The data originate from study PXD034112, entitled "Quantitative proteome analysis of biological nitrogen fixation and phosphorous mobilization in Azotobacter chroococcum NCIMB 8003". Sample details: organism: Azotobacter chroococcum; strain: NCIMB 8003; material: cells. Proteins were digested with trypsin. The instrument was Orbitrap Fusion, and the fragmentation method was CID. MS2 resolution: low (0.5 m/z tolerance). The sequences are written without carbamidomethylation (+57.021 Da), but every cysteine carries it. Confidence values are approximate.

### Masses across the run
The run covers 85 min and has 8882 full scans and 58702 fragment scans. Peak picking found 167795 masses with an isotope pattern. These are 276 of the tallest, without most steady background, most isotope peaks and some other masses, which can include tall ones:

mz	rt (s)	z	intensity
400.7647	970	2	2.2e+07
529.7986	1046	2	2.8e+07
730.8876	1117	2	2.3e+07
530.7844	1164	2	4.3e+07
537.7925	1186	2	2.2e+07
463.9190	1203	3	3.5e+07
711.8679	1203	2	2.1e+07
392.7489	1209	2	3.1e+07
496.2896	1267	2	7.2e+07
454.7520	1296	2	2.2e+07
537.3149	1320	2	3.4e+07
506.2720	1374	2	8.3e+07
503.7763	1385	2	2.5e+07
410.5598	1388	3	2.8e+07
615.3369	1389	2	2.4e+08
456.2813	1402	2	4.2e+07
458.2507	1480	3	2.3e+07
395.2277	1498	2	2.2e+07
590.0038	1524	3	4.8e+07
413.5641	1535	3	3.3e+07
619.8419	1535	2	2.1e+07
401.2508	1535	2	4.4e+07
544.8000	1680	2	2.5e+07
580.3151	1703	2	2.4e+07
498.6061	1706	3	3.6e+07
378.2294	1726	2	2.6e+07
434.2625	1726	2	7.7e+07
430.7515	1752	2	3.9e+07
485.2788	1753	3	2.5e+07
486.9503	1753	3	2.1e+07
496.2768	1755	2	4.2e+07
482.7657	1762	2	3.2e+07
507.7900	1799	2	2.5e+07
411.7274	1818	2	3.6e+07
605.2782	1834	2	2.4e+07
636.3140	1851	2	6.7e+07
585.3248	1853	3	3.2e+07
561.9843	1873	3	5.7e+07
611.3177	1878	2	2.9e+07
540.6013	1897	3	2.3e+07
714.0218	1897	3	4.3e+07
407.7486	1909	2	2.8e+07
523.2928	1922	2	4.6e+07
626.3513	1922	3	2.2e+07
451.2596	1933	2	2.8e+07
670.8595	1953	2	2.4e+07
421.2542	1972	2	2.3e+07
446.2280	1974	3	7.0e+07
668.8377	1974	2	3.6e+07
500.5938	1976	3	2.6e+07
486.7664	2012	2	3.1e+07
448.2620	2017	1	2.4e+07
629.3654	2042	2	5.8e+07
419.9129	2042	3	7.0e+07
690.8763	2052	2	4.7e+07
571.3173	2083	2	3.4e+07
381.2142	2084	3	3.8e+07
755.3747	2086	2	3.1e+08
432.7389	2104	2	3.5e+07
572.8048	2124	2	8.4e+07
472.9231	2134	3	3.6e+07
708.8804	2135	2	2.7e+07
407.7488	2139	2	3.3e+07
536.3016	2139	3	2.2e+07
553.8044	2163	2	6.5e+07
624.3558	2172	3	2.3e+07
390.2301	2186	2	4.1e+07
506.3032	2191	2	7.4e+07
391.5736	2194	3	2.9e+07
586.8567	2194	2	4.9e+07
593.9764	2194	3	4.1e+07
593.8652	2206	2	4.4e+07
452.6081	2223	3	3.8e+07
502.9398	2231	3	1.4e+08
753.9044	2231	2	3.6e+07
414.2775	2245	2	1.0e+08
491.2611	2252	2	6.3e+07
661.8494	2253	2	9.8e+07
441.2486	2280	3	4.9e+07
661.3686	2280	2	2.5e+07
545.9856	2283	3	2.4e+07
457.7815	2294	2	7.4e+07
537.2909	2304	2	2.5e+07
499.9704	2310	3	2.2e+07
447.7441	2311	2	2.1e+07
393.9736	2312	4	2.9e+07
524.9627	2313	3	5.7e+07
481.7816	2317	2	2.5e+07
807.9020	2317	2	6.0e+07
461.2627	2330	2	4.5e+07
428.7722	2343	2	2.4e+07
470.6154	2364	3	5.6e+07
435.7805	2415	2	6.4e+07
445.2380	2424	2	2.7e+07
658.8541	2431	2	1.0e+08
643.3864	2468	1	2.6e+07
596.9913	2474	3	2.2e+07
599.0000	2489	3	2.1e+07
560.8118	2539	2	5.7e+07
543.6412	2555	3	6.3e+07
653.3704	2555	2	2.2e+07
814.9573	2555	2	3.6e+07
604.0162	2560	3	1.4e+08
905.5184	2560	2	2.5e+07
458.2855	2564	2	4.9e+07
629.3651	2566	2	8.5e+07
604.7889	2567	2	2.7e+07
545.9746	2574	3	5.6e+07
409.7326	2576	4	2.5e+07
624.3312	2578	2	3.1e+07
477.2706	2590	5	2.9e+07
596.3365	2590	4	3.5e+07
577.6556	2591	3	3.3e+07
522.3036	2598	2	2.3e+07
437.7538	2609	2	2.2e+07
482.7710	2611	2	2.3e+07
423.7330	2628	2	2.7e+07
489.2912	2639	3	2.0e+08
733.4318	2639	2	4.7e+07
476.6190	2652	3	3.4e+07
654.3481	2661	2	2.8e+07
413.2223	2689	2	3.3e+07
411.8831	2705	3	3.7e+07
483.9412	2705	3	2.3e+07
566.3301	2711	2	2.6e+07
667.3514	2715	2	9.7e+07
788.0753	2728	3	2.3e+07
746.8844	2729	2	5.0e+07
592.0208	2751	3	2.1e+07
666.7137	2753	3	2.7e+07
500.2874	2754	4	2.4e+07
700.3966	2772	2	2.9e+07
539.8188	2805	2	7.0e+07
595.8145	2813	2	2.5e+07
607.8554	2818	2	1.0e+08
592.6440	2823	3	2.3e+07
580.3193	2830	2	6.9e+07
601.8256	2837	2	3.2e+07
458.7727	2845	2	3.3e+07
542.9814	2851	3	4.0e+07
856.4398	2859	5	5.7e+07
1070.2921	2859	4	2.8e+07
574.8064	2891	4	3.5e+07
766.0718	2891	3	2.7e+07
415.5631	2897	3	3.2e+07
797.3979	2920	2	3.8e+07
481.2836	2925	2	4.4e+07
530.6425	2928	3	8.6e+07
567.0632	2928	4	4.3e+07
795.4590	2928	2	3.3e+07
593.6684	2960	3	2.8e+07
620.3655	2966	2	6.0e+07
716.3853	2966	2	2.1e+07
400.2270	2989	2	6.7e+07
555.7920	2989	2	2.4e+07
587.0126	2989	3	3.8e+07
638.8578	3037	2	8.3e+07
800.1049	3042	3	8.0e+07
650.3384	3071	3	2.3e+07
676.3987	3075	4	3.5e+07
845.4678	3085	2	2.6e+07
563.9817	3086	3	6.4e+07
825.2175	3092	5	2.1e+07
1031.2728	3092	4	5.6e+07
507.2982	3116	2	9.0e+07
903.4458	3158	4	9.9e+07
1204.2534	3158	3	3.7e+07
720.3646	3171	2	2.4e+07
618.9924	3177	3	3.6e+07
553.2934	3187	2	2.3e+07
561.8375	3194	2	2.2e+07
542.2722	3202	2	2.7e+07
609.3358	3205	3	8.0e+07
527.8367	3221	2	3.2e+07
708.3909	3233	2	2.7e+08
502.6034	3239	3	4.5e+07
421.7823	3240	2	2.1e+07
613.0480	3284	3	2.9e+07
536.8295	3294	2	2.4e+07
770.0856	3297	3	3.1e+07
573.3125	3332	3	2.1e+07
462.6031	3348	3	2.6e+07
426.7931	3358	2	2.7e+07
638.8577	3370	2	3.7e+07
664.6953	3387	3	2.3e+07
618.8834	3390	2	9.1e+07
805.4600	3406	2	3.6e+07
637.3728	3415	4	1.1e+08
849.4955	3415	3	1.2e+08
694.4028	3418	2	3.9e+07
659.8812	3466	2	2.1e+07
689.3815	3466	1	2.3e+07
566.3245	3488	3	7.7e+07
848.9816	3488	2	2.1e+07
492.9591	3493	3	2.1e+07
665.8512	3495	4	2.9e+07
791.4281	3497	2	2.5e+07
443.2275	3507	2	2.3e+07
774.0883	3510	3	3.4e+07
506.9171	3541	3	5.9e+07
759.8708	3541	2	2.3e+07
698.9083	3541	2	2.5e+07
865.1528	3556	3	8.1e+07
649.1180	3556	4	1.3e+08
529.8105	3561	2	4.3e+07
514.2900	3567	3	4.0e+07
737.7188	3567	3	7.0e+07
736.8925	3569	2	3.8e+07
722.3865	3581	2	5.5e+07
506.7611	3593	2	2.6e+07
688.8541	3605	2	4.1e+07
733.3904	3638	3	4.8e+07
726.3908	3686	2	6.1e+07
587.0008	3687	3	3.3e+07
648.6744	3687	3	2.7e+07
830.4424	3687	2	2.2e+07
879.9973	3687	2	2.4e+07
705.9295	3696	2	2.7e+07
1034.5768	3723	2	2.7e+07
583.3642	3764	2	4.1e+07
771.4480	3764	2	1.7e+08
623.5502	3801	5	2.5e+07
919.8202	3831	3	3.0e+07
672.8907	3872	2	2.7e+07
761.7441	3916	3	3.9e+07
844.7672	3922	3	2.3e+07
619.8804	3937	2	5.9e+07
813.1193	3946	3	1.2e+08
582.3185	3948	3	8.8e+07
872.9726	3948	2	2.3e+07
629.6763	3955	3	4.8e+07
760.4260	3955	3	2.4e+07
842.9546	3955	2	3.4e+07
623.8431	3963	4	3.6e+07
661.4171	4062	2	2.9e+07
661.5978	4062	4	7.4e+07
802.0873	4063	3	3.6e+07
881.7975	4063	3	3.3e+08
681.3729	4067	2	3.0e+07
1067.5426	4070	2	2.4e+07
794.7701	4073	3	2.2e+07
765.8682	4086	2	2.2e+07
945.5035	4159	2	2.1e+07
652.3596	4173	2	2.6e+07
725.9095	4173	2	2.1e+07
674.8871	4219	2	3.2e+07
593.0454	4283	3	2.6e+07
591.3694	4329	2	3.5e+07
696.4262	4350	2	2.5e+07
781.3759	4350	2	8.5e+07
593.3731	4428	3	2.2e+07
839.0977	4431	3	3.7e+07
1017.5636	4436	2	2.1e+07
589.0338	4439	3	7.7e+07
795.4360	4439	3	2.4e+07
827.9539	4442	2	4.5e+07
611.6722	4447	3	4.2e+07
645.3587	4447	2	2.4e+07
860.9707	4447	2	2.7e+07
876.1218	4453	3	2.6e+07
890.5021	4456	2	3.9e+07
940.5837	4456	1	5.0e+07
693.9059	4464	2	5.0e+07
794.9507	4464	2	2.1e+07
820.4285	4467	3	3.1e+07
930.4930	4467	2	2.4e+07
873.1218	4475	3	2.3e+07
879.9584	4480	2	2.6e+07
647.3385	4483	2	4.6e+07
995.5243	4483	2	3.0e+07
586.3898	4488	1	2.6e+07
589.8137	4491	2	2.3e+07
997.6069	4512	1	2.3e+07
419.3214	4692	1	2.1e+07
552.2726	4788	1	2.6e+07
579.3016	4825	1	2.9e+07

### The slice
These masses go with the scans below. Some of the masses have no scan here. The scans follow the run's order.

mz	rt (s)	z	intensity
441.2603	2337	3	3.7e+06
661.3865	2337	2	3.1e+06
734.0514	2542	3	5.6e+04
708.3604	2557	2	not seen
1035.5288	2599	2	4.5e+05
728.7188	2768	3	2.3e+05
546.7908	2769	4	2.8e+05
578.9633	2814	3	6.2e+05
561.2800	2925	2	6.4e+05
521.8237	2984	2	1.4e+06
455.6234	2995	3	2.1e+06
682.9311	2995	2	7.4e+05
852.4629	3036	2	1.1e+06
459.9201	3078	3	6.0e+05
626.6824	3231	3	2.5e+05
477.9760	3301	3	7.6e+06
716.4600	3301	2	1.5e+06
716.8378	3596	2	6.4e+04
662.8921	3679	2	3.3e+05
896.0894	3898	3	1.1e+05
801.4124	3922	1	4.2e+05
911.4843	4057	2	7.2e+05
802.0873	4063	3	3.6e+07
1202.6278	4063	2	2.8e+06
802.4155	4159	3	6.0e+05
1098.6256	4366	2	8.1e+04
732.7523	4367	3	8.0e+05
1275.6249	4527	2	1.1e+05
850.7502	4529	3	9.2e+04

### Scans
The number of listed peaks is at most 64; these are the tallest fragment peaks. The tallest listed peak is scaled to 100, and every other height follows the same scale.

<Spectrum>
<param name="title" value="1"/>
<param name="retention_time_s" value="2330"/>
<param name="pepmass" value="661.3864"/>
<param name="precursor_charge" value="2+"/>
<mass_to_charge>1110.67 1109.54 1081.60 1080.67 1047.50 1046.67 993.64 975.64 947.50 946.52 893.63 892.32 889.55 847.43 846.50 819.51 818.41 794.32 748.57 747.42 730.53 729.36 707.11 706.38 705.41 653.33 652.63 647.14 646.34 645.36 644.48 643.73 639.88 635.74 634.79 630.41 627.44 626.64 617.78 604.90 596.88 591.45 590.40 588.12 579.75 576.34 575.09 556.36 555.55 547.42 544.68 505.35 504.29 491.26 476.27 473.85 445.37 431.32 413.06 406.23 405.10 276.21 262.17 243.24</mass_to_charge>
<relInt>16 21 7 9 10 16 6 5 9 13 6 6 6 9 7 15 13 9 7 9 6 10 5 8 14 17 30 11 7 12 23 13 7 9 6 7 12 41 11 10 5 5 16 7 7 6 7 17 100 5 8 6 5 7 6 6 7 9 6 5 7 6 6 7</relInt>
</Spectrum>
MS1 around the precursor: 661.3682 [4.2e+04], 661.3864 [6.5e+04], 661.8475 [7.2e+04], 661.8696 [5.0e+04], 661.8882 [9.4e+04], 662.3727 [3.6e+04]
Candidate: IVYGALDTVKSR
Certainty: 99%
Peak identities: y2 at 262.17, y5 at 590.40, y6 at 705.41, y7 at 818.41, y8 at 889.55, y8++ at 445.37, y9 at 946.52, y9++ at 473.85, y10 at 1109.54, y10++ at 555.55, y11++ at 604.90, b5 at 504.29, a5 at 476.27, precursor-H2O++ at 652.63, y5 13C at 591.45, y6 13C at 706.38, y9 13C at 947.50, y10 13C at 1110.67

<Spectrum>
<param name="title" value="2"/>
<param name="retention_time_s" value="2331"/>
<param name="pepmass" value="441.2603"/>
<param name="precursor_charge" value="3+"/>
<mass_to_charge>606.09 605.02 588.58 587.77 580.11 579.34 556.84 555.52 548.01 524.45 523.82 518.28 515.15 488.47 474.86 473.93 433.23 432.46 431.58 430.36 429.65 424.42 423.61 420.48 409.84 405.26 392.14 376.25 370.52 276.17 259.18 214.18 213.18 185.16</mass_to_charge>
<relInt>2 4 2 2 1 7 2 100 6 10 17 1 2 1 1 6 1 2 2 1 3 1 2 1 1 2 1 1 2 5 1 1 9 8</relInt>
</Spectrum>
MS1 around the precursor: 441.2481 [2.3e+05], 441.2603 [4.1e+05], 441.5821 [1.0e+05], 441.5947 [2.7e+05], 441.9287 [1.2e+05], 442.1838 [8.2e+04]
The same neutral mass as scan 1, in a different charge state and at about the same time. The peaks in common include scan 1's y9++, y10++ and y11++.
Candidate: IVYGALDTVKSR
Certainty: 90%
Peak identities: y9++ at 473.93, y10++ at 555.52, y11++ at 605.02, b2 at 213.18, a2 at 185.16

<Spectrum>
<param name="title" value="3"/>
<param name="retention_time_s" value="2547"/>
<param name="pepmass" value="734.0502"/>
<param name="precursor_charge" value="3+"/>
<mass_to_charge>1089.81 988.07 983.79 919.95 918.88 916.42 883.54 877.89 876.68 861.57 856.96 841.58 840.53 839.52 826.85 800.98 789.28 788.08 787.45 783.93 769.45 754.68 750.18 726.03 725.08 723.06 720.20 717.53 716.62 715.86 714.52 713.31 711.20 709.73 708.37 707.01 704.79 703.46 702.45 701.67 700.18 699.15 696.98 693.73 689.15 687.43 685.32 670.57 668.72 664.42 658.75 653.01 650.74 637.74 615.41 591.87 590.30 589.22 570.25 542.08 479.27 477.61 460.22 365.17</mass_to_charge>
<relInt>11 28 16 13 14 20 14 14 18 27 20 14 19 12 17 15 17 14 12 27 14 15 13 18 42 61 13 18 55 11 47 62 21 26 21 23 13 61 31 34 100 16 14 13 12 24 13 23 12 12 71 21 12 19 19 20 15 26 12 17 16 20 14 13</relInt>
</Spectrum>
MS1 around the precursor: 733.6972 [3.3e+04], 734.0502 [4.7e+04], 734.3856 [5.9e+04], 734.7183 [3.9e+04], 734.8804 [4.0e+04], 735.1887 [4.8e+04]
Candidate: LLHDSKM[+15.9949]IYEDHLEAITR
Certainty: 90%
Peak identities: y4 at 460.22, y5 at 589.22, y7 at 839.52, y14++ at 861.57, y15++ at 918.88, y16+++ at 658.75, b4 at 479.27, b12++ at 750.18

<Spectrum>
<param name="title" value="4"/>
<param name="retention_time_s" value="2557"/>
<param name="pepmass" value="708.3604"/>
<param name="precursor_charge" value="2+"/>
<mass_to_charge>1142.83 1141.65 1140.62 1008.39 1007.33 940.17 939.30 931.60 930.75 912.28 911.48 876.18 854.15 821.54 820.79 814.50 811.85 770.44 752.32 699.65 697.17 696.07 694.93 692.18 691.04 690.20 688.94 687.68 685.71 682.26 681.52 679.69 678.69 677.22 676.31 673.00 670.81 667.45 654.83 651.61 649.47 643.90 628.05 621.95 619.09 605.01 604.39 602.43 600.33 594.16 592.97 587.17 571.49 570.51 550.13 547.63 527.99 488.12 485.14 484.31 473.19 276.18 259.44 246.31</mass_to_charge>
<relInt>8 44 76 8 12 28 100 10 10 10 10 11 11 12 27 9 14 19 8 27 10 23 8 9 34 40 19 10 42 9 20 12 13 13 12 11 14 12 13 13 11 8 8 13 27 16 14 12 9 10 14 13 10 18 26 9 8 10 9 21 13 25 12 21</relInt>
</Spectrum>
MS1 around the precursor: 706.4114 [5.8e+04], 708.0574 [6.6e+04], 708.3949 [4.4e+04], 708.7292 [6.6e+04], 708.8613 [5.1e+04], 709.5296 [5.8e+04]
Candidate: M[+15.9949]QPDQVVEQAVR
Certainty: 45%
Competing matches: something else [55%]
Peak identities: y4 at 473.19, y5 at 602.43, y10 at 1140.62, b2 at 276.18, b4 at 488.12, b7 at 814.50, y8-NH3 at 911.48, precursor-H2O++ at 699.65, y10 13C at 1141.65

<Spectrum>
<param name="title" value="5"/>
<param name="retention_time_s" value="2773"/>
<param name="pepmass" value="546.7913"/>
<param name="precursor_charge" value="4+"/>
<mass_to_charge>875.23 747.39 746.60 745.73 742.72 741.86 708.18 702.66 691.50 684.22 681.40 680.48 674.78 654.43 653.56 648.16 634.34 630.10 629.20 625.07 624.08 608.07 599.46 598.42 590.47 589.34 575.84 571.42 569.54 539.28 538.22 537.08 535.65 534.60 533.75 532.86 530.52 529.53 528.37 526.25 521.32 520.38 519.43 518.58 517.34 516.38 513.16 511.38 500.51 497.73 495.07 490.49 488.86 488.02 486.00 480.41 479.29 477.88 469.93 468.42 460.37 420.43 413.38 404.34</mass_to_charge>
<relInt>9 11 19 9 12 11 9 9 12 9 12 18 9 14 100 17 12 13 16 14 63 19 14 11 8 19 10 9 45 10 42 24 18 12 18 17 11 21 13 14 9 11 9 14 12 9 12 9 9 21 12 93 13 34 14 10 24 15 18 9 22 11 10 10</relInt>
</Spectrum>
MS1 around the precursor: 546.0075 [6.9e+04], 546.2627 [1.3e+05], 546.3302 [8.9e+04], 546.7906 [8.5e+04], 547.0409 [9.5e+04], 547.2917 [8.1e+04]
Compared with scan 3, this peptide measures about 15.99 Da lighter. Recurring here: scan 3's b4, y4 and y5. Moved by the same mass, divided by the ion's charge: that scan's b12++ to 741.86, y16+++ to 653.56.
Candidate: LLHDSKMIYEDHLEAITR
Certainty: 99%
Peak identities: y4 at 460.37, y5 at 589.34, y10++ at 624.08, y11++ at 680.48, y14+++ at 569.54, y16+++ at 653.56, b4 at 479.29, b12++ at 741.86, b4 13C at 480.41, y5 13C at 590.47

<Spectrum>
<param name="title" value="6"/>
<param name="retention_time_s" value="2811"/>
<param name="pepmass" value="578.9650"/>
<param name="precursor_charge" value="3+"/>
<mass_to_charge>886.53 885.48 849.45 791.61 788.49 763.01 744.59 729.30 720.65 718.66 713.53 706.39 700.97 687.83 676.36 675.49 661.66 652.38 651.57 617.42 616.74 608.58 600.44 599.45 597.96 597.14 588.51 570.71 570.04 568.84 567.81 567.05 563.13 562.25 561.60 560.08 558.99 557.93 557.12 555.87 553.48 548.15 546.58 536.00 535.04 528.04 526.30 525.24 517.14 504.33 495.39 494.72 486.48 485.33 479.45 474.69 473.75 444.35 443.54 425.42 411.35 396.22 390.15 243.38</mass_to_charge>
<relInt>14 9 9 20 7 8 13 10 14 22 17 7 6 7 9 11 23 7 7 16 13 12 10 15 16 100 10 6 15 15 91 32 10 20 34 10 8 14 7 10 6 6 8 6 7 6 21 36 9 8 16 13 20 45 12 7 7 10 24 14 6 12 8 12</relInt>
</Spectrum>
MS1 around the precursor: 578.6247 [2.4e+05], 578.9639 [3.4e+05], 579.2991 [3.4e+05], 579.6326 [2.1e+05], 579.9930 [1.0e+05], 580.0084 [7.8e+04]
Candidate: EGLNEGFKFNNPNVR
Certainty: 99%
Peak identities: y4 at 485.33, y4++ at 243.38, y5 at 599.45, y6 at 713.53, y8++ at 494.72, y10++ at 597.14, y11++ at 661.66, y12++ at 718.66, b4-H2O at 396.22, b5-H2O at 525.24, y4 13C at 486.48

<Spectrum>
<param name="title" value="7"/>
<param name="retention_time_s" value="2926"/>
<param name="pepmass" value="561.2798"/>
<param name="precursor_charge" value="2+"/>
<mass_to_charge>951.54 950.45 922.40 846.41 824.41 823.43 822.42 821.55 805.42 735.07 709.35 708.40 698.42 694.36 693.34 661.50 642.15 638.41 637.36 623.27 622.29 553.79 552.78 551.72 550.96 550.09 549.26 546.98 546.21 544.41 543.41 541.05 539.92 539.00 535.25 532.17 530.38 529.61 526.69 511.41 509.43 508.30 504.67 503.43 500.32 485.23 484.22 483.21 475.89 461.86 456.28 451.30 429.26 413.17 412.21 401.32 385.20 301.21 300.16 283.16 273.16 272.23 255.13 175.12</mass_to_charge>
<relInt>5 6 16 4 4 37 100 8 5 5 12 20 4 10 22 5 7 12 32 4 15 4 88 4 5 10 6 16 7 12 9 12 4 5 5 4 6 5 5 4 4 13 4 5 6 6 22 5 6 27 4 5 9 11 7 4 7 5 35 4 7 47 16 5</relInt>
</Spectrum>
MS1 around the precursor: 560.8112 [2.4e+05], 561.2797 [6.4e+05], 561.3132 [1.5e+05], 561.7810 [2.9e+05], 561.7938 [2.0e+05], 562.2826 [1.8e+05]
Candidate: WIEANGFER
Certainty: 99%
Peak identities: y1 at 175.12, y3 at 451.30, y4 at 508.30, y4++ at 255.13, y5 at 622.29, y6 at 693.34, y7 at 822.42, b2 at 300.16, b3 at 429.26, b4 at 500.32, y7-NH3 at 805.42, a2 at 272.23, a3 at 401.32, y4 13C at 509.43, y5 13C at 623.27, y6 13C at 694.36, y7 13C at 823.43

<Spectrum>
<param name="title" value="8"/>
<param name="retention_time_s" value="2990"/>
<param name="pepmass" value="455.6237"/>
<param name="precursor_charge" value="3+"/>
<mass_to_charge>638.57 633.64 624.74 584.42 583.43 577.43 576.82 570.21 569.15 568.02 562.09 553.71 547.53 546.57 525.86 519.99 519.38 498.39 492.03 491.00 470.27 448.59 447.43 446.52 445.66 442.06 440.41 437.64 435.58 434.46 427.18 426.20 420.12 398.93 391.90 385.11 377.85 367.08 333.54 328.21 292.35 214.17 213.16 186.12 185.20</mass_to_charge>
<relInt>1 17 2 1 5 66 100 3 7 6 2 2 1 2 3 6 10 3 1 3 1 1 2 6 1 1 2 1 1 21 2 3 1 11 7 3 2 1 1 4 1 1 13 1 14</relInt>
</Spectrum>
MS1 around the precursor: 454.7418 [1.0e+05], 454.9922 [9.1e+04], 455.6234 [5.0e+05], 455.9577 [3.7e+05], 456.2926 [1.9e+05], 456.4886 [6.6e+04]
Candidate: VLDGLAGRPLVVR
Certainty: 99%
Peak identities: y5 at 583.43, y7++ at 398.93, y8++ at 434.46, y9++ at 491.00, y10++ at 519.38, y11++ at 576.82, y12++ at 633.64, b2 at 213.16, b3 at 328.21, b5 at 498.39, b6 at 569.15, b8++ at 391.90, b11++ at 546.57, a2 at 185.20, b6 13C at 570.21, y5 13C at 584.42

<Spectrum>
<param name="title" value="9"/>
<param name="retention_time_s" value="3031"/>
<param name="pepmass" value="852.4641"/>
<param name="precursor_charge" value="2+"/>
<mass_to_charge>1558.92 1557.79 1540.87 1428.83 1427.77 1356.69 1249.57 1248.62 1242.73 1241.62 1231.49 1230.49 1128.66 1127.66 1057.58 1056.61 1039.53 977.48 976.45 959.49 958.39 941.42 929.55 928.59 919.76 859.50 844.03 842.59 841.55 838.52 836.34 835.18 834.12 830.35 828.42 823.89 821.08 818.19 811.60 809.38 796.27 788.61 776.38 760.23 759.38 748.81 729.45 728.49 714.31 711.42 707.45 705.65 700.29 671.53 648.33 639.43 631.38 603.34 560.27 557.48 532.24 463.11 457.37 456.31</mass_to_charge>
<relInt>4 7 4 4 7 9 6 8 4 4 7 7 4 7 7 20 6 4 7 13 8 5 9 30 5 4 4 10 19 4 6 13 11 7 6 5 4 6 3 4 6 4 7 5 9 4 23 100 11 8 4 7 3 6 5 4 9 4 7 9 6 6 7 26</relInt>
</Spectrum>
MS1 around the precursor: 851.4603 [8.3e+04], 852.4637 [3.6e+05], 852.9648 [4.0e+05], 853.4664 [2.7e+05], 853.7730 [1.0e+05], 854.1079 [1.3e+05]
Candidate: IYADNAQSIGNTPLVK
Certainty: 99%
Peak identities: y4 at 456.31, y5 at 557.48, y6 at 671.53, y7 at 728.49, y8 at 841.55, y9 at 928.59, y10 at 1056.61, y11 at 1127.66, y12 at 1241.62, y13 at 1356.69, y14 at 1427.77, y14++ at 714.31, b4 at 463.11, b6 at 648.33, b7 at 776.38, b9 at 976.45, b12 at 1248.62, b15 at 1557.79, y7-NH3 at 711.42, y10-NH3 at 1039.53, b5-NH3 at 560.27, b6-NH3 at 631.38, b7-NH3 at 759.38, b9-H2O at 958.39, b9-NH3 at 959.49, b12-NH3 at 1231.49, b15-NH3 at 1540.87, y4 13C at 457.37, y7 13C at 729.45, b7-NH3 13C at 760.23, y8 13C at 842.59, y9 13C at 929.55, b9 13C at 977.48, y10 13C at 1057.58, y11 13C at 1128.66, y12 13C at 1242.73, b12 13C at 1249.57, y14 13C at 1428.83, b15 13C at 1558.92

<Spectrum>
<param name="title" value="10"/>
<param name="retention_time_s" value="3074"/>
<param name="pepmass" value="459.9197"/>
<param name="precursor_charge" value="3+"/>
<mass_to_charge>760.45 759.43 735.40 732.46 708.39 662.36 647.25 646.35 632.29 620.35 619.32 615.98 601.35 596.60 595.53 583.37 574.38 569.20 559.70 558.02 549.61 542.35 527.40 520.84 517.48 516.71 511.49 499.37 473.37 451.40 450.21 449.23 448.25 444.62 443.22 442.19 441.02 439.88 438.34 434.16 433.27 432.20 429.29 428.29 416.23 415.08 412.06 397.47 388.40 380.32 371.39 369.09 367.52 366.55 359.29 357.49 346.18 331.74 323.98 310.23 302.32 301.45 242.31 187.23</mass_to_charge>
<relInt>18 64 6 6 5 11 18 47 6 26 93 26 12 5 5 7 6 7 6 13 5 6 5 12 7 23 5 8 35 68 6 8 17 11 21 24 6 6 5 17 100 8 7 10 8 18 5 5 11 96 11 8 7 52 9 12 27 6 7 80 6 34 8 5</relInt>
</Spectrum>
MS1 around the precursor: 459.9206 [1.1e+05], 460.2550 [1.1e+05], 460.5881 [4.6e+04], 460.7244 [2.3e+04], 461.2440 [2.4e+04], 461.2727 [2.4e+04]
Candidate: IKADAFLWSNGR
Certainty: 99%
Peak identities: y3 at 346.18, y4 at 433.27, y5 at 619.32, y5++ at 310.23, y6 at 732.46, y6++ at 366.55, b2 at 242.31, b4 at 428.29, b5 at 499.37, b6 at 646.35, b7 at 759.43, b7++ at 380.32, b8++ at 473.37, b9++ at 516.71, b7-H2O++ at 371.39, y4 13C at 434.16, y5 13C at 620.35, b6 13C at 647.25, b7 13C at 760.45

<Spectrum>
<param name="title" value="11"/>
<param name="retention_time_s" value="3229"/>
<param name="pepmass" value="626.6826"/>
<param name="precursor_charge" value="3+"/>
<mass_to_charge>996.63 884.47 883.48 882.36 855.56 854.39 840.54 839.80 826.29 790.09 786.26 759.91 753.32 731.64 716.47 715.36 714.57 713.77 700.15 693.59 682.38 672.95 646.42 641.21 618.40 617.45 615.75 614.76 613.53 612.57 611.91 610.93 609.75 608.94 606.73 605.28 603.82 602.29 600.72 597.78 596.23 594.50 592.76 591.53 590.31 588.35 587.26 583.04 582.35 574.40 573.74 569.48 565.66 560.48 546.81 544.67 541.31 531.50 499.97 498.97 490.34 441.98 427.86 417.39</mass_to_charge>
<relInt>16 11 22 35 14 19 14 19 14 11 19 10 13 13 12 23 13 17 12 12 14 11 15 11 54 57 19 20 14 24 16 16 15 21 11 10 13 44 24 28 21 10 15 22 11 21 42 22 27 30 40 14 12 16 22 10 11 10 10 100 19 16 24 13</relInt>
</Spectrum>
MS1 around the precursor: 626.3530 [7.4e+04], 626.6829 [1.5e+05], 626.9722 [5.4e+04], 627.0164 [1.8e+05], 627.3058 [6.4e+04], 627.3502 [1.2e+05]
Candidate: LAERDEPAPLAQGLLER
Certainty: 90%
Peak identities: y5 at 587.26, y6 at 715.36, y7 at 786.26, y9 at 996.63, y9++ at 498.97, b8 at 882.36, b10++ at 546.81, b11++ at 582.35, b12++ at 646.42, b14++ at 731.64, y5 13C at 588.35, y6 13C at 716.47, b8 13C at 883.48

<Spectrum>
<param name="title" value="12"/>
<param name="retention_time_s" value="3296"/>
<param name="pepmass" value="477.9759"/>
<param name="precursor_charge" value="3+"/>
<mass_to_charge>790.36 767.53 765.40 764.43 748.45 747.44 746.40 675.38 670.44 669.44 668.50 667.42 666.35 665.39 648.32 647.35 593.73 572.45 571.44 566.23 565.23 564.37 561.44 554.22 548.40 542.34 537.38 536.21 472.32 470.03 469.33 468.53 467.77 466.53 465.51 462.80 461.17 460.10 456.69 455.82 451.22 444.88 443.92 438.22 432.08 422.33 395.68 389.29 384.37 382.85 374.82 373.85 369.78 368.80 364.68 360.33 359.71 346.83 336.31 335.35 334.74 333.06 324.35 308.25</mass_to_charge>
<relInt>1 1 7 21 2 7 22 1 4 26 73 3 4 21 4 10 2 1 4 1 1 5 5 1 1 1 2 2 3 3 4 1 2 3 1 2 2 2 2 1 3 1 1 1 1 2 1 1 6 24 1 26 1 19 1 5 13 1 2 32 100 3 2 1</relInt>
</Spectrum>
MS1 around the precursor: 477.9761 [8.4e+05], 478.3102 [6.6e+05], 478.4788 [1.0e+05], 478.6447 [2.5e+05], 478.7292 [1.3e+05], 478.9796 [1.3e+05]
Candidate: VVHEVTVPVLLVK
Certainty: 99%
Peak identities: y5 at 571.44, y6 at 668.50, y6++ at 334.74, y7++ at 384.37, b5 at 564.37, b6 at 665.39, b7 at 764.43, b7++ at 382.85, b6-H2O at 647.35, b7-H2O at 746.40, b7-H2O++ at 373.85, b5 13C at 565.23, y5 13C at 572.45, b6-H2O 13C at 648.32, b6 13C at 666.35, y6 13C at 669.44, b7-H2O 13C at 747.44, b7 13C at 765.40

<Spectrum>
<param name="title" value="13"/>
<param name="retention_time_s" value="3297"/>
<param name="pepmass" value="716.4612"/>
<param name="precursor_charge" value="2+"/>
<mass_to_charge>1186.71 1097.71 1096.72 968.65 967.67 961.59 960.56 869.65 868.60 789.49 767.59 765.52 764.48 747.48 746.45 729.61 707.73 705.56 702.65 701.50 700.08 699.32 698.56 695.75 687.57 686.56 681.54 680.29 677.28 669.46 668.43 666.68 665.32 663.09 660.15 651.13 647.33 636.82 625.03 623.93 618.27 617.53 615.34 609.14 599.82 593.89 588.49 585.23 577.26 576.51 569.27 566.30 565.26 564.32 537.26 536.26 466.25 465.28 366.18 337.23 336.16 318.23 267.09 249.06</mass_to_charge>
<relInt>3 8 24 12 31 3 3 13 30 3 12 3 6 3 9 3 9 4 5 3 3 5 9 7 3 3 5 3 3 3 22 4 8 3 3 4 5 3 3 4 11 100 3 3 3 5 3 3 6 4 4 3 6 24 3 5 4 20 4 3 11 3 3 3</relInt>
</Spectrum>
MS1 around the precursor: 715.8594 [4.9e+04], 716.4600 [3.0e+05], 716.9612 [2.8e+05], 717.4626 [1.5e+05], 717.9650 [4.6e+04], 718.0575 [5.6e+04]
Same neutral mass as scan 12, in a different charge state and at about the same time. Recurring here: that scan's b5, b6, b7 and y6.
Candidate: VVHEVTVPVLLVK
Certainty: 99%
Peak identities: y6 at 668.43, y7 at 767.59, y8 at 868.60, y9 at 967.67, y10 at 1096.72, y11++ at 617.53, b3 at 336.16, b4 at 465.28, b5 at 564.32, b6 at 665.32, b7 at 764.48, b9 at 960.56, b11 at 1186.71, b3-H2O at 318.23, b6-H2O at 647.33, b7-H2O at 746.45, a5 at 536.26, precursor-H2O++ at 707.73, b4 13C at 466.25, b5 13C at 565.26, y6 13C at 669.46, b7-H2O 13C at 747.48, b7 13C at 765.52, y8 13C at 869.65, y9 13C at 968.65, y10 13C at 1097.71

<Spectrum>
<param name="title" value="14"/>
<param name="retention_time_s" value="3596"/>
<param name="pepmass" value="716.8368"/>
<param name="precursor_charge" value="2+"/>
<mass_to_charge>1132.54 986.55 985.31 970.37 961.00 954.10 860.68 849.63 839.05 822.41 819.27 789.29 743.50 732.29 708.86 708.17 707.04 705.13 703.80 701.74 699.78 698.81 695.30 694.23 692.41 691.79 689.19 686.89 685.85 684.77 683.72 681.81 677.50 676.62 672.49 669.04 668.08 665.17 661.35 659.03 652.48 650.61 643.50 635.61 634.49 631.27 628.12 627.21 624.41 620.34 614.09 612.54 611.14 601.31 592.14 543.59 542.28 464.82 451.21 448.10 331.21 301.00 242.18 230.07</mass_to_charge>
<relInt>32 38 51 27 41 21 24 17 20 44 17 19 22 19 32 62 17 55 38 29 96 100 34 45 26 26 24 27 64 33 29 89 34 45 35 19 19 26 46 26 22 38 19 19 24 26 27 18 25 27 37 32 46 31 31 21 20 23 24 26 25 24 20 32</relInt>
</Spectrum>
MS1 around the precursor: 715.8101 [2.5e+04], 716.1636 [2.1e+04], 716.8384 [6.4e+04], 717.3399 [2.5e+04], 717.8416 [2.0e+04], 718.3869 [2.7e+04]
Candidate: NDAFYQDYLAGR
Certainty: 90%
Peak identities: y6 at 694.23, y7 at 822.41, y8 at 985.31, y9 at 1132.54, b2 at 230.07, b3 at 301.00, b4 at 448.10, b5 at 611.14, precursor-H2O++ at 708.17

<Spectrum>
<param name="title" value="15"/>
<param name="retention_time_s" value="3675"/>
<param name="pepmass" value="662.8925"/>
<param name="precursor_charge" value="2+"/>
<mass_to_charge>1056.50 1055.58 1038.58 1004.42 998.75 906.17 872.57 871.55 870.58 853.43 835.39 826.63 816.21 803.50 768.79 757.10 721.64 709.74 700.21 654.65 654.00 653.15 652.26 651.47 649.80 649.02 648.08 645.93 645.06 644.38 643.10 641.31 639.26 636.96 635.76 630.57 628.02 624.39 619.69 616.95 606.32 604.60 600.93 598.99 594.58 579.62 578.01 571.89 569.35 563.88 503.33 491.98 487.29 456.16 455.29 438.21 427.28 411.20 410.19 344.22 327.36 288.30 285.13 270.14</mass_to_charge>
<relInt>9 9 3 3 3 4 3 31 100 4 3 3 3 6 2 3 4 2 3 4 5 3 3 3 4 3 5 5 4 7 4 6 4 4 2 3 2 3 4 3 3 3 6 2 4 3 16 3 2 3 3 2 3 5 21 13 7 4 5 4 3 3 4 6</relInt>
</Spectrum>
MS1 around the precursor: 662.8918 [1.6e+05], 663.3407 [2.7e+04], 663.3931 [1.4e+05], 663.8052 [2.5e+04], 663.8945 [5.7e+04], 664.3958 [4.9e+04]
Candidate: GLVGQPDGSLLLR
Certainty: 99%
Peak identities: y2 at 288.30, y8 at 870.58, y10 at 1055.58, y11++ at 578.01, b3 at 270.14, b5 at 455.29, y8-NH3 at 853.43, y10-NH3 at 1038.58, b5-NH3 at 438.21, a5 at 427.28, b5 13C at 456.16, y8 13C at 871.55

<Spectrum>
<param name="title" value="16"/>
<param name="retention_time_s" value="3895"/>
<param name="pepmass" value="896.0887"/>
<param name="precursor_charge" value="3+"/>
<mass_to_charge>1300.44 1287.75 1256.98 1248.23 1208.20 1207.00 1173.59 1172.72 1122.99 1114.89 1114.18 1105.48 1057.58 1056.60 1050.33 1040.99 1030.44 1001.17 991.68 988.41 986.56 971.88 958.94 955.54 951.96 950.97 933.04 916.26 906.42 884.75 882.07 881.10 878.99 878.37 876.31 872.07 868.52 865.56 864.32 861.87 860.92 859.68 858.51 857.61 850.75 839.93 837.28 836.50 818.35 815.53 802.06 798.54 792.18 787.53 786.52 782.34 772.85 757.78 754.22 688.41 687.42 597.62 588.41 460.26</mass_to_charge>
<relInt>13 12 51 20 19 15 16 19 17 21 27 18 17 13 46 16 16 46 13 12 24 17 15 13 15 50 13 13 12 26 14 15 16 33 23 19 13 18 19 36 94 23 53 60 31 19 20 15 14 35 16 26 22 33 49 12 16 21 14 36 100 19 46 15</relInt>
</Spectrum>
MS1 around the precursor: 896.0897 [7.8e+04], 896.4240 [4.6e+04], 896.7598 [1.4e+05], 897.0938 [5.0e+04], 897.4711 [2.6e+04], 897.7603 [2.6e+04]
Candidate: GVGASAGSHDMGSGEVDDAEAVVQWVR
Certainty: 99%
Peak identities: y3 at 460.26, y4 at 588.41, y5 at 687.42, y6 at 786.52, y7 at 857.61, y8 at 986.56, y9 at 1057.58, y10 at 1172.72, y11 at 1287.75, b17++ at 757.78, b18++ at 815.53, b19++ at 850.75, b21++ at 950.97, b24++ at 1114.18, b25++ at 1207.00, b26++ at 1256.98, b20-H2O++ at 906.42, b22-H2O++ at 991.68, b23++ or y19++ at 1050.33, y5 13C at 688.41, y10 13C at 1173.59

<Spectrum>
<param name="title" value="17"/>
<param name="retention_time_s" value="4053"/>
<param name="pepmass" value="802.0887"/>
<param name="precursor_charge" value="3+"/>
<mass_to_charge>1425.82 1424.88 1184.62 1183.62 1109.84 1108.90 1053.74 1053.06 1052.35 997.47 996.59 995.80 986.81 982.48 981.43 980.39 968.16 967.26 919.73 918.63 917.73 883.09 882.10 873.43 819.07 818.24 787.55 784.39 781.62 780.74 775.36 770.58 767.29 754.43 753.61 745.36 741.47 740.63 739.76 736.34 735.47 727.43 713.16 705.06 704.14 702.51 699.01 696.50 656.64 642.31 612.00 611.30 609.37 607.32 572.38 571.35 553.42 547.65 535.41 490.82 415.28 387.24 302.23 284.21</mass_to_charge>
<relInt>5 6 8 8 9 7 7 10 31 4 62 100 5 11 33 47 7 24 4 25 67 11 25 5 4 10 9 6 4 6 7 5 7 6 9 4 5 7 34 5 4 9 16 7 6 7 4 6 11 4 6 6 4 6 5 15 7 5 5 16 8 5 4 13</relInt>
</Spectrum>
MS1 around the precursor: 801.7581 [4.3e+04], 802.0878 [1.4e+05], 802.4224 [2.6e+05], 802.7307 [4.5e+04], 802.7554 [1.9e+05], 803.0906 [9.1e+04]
Candidate: STLLGVAQENGIKIPFECQDGK
Certainty: 99%
Peak identities: y5 at 607.32, y6 at 736.34, y8 at 980.39, y8++ at 490.82, y10++ at 611.30, y12++ at 696.50, y13++ at 753.61, y14++ at 818.24, y15++ at 882.10, y16++ at 917.73, y17++ at 967.26, y18++ at 995.80, y19++ at 1052.35, y20+++ at 739.76, b3 at 302.23, b4 at 415.28, b6 at 571.35, b7 at 642.31, b12 at 1183.62, b13++ at 656.64, b14 at 1424.88, b14++ at 713.16, b3-H2O at 284.21, b6-H2O at 553.42, a4 at 387.24, b6 13C at 572.38, y8 13C at 981.43, b14 13C at 1425.82

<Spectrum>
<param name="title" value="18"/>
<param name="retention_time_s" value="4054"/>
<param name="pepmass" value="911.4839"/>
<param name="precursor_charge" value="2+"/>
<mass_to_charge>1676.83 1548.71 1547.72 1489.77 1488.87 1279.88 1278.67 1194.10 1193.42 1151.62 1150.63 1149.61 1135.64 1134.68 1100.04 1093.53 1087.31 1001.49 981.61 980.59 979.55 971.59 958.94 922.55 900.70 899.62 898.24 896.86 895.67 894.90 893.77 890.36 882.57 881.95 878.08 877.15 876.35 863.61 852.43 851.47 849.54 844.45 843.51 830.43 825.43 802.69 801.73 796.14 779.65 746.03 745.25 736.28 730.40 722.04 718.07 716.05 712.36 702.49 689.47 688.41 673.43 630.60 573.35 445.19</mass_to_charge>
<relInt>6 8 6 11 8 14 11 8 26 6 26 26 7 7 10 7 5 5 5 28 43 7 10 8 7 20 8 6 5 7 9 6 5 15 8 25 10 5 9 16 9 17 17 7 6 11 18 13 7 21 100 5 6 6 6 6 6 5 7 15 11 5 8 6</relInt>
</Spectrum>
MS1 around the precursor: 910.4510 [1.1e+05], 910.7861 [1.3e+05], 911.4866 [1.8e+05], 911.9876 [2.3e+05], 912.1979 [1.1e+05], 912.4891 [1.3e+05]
Candidate: GYLPIEGIGAYDQAVQK
Certainty: 99%
Peak identities: y4 at 445.19, y5 at 573.35, y6 at 688.41, y7 at 851.47, y8 at 922.55, y9 at 979.55, y11 at 1149.61, y12 at 1278.67, y14 at 1488.87, y14++ at 745.25, y15++ at 801.73, b6 at 673.43, b7 at 730.40, b8 at 843.51, b10 at 971.59, b11 at 1134.68, b15 at 1547.72, b7-H2O at 712.36, b8-H2O at 825.43, b9-H2O at 882.57, a7 at 702.49, y6 13C at 689.47, y7 13C at 852.43, y9 13C at 980.59

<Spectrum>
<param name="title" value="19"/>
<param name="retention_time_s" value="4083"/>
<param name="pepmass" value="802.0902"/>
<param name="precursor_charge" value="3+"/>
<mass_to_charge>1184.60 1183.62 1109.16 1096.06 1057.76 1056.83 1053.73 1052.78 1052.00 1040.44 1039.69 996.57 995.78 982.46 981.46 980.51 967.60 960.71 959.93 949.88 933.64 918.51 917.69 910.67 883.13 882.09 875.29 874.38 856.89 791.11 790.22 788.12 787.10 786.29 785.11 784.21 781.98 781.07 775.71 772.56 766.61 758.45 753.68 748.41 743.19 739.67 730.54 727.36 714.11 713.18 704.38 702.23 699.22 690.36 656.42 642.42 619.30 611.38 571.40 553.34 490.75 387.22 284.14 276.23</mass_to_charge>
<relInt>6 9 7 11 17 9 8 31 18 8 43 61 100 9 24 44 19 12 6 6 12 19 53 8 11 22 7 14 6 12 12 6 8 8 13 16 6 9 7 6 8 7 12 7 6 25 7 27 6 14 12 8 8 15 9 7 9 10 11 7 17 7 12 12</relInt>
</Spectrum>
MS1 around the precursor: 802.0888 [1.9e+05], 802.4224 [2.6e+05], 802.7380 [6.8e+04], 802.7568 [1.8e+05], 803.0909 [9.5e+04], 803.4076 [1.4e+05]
Same precursor as scan 17. Shared peaks include scan 17's y8++, y10++, y13++, y15++, y16++, y18++, y19++ and y20+++.
Candidate: STLLGVAQENGIKIPFECQDGK
Certainty: 90%
Peak identities: y8 at 980.51, y8++ at 490.75, y10++ at 611.38, y13++ at 753.68, y15++ at 882.09, y16++ at 917.69, y18++ at 995.78, y19++ at 1052.00, y20+++ at 739.67, b6 at 571.40, b7 at 642.42, b12 at 1183.62, b13++ at 656.42, b14++ at 713.18, b3-H2O at 284.14, b6-H2O at 553.34, a4 at 387.22, y8 13C at 981.46, b12 13C at 1184.60

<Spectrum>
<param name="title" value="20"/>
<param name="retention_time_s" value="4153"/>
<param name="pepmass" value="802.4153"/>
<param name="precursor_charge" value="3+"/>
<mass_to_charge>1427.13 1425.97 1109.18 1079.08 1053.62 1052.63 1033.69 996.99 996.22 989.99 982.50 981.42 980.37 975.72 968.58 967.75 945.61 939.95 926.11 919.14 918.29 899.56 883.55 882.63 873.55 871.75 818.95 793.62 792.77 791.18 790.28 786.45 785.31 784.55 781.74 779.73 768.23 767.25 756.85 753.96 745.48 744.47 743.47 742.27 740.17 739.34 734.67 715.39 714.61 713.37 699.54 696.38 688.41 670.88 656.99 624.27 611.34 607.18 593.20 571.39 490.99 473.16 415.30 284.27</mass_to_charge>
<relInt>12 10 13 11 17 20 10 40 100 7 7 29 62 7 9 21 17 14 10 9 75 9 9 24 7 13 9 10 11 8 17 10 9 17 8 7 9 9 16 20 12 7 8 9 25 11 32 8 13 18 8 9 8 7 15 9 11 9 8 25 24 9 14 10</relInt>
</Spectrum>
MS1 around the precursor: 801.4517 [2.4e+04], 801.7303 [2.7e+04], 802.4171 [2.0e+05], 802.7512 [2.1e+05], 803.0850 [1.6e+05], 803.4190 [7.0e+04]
Relative to scan 19, this peptide measures about 0.98 Da heavier. The peaks in common include scan 19's b6, b14++, y8, y8++, y10++, y13++ and y18++.
Candidate: STLLGVAQEN[+0.9840]GIKIPFECQDGK
Certainty: 98%
Peak identities: y5 at 607.18, y8 at 980.37, y8++ at 490.99, y10++ at 611.34, y13++ at 753.96, y15++ at 882.63, y16++ at 918.29, y17++ at 967.75, y18++ at 996.22, y19++ at 1052.63, y20++ at 1109.18, b4 at 415.30, b6 at 571.39, b9 at 899.56, b12++ at 593.20, b13++ at 656.99, b14 at 1425.97, b14++ at 713.37, y15-H2O++ at 873.55, b3-H2O at 284.27, y8 13C at 981.42

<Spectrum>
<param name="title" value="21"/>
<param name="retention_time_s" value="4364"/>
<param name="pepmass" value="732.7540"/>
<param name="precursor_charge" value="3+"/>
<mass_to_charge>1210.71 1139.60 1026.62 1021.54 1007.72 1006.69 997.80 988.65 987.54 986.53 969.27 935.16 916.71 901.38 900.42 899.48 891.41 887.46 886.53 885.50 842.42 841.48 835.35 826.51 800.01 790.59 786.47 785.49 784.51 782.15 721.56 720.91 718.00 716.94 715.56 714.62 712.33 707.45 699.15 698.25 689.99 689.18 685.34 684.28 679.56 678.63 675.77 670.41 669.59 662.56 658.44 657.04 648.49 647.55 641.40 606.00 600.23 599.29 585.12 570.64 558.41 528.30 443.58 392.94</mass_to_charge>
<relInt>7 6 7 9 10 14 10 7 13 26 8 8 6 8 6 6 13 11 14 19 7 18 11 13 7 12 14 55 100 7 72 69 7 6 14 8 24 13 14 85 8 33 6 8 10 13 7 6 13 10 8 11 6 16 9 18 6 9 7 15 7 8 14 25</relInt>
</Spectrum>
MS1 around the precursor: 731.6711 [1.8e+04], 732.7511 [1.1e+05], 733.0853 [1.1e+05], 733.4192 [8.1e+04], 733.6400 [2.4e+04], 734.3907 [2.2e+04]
Candidate: IADDLAELGKLATTPEANIIK
Certainty: 99%
Peak identities: y5 at 558.41, y7 at 784.51, y7++ at 392.94, y8 at 885.50, y9 at 986.53, y13++ at 678.63, y16++ at 835.35, y17++ at 891.41, y19++ at 1006.69, b5 at 528.30, b6 at 599.29, b8 at 841.48, b10 at 1026.62, b11 at 1139.60, b11++ at 570.64, b12 at 1210.71, b12++ at 606.00, b19++ at 969.27, y15-H2O++ at 790.59, y19-H2O++ at 997.80, b13-H2O++ at 647.55, y13-H2O++ or y6-H2O at 669.59, b14-H2O++ or b14-NH3++ at 698.25, y7 13C at 785.49, b8 13C at 842.42, y9 13C at 987.54

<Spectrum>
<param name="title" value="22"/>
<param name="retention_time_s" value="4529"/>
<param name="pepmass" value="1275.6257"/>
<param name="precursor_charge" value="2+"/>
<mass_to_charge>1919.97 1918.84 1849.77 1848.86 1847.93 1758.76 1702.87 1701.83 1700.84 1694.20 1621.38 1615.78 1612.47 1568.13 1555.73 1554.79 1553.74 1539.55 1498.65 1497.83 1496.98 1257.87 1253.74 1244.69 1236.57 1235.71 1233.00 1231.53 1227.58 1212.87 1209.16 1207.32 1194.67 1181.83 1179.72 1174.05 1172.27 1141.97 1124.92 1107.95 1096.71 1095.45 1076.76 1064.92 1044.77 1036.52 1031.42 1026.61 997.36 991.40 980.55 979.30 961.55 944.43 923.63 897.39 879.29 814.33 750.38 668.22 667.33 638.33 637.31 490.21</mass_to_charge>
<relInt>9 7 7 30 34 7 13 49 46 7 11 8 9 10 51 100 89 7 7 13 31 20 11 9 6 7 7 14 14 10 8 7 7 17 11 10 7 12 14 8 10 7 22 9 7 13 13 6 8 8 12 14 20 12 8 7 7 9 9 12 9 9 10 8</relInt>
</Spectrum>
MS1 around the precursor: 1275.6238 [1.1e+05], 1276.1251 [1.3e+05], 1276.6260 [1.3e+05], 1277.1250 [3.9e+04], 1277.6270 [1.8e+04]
Candidate: STGIGDTAFFGPEPEFFIFDEVK
Certainty: 99%
Peak identities: y4 at 490.21, y5 at 637.31, y6 at 750.38, y7 at 897.39, y8 at 1044.77, y12 at 1496.98, y13 at 1553.74, y14 at 1700.84, y15 at 1847.93, y16 at 1918.84, y19++ at 1096.71, y21++ at 1181.83, b10 at 997.36, y7-H2O at 879.29, y10-NH3 at 1253.74, b10-H2O at 979.30, b11-H2O at 1036.52, y12 13C at 1497.83, y13 13C at 1554.79, y14 13C at 1701.83, y15 13C at 1848.86, y16 13C at 1919.97

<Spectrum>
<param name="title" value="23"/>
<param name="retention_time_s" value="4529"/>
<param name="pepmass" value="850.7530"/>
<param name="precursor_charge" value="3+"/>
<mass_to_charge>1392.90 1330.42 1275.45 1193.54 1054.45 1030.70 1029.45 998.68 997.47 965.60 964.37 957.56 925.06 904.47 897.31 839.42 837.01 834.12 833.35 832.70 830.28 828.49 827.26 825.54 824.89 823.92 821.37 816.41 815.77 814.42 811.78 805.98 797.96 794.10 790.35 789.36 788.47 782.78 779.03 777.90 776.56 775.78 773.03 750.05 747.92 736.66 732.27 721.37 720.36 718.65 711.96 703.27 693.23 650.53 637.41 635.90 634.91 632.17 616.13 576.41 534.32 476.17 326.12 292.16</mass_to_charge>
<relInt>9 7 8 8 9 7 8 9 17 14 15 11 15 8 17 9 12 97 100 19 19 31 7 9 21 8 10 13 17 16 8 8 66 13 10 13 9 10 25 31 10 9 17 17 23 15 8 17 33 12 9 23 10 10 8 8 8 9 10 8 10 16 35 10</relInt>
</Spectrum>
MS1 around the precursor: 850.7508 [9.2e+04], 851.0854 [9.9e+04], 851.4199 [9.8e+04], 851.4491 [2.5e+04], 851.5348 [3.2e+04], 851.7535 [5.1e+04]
The same neutral mass as scan 22, in a different charge state and at about the same time. Recurring here: that scan's b10, y5 and y7.
Candidate: STGIGDTAFFGPEPEFFIFDEVK
Certainty: 90%
Peak identities: y5 at 637.41, y7 at 897.31, b7 at 632.17, b8 at 703.27, b10 at 997.47, b11 at 1054.45, b12++ at 576.41, b16++ at 827.26, b18++ at 957.56, b19++ at 1030.70, y6-H2O at 732.27, b22-H2O++ at 1193.54

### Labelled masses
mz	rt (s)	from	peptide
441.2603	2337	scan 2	IVYGALDTVKSR
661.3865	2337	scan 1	IVYGALDTVKSR
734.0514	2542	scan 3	LLHDSKM[+15.9949]IYEDHLEAITR
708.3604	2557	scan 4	M[+15.9949]QPDQVVEQAVR (only a guess)
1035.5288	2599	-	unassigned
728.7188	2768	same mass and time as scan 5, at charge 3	LLHDSKMIYEDHLEAITR
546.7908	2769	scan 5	LLHDSKMIYEDHLEAITR
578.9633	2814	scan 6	EGLNEGFKFNNPNVR
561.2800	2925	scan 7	WIEANGFER
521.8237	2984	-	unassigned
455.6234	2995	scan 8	VLDGLAGRPLVVR
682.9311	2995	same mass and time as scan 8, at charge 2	VLDGLAGRPLVVR
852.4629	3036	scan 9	IYADNAQSIGNTPLVK
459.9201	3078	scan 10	IKADAFLWSNGR
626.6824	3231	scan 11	LAERDEPAPLAQGLLER
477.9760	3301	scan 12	VVHEVTVPVLLVK
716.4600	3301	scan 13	VVHEVTVPVLLVK
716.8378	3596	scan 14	NDAFYQDYLAGR
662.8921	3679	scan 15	GLVGQPDGSLLLR
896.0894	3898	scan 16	GVGASAGSHDMGSGEVDDAEAVVQWVR
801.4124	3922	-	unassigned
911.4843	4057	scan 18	GYLPIEGIGAYDQAVQK
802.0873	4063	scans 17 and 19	STLLGVAQENGIKIPFECQDGK
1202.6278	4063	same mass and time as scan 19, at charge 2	STLLGVAQENGIKIPFECQDGK
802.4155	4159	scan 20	STLLGVAQEN[+0.9840]GIKIPFECQDGK
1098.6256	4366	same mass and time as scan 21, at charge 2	IADDLAELGKLATTPEANIIK
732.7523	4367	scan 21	IADDLAELGKLATTPEANIIK
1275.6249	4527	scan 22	STGIGDTAFFGPEPEFFIFDEVK
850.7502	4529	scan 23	STGIGDTAFFGPEPEFFIFDEVK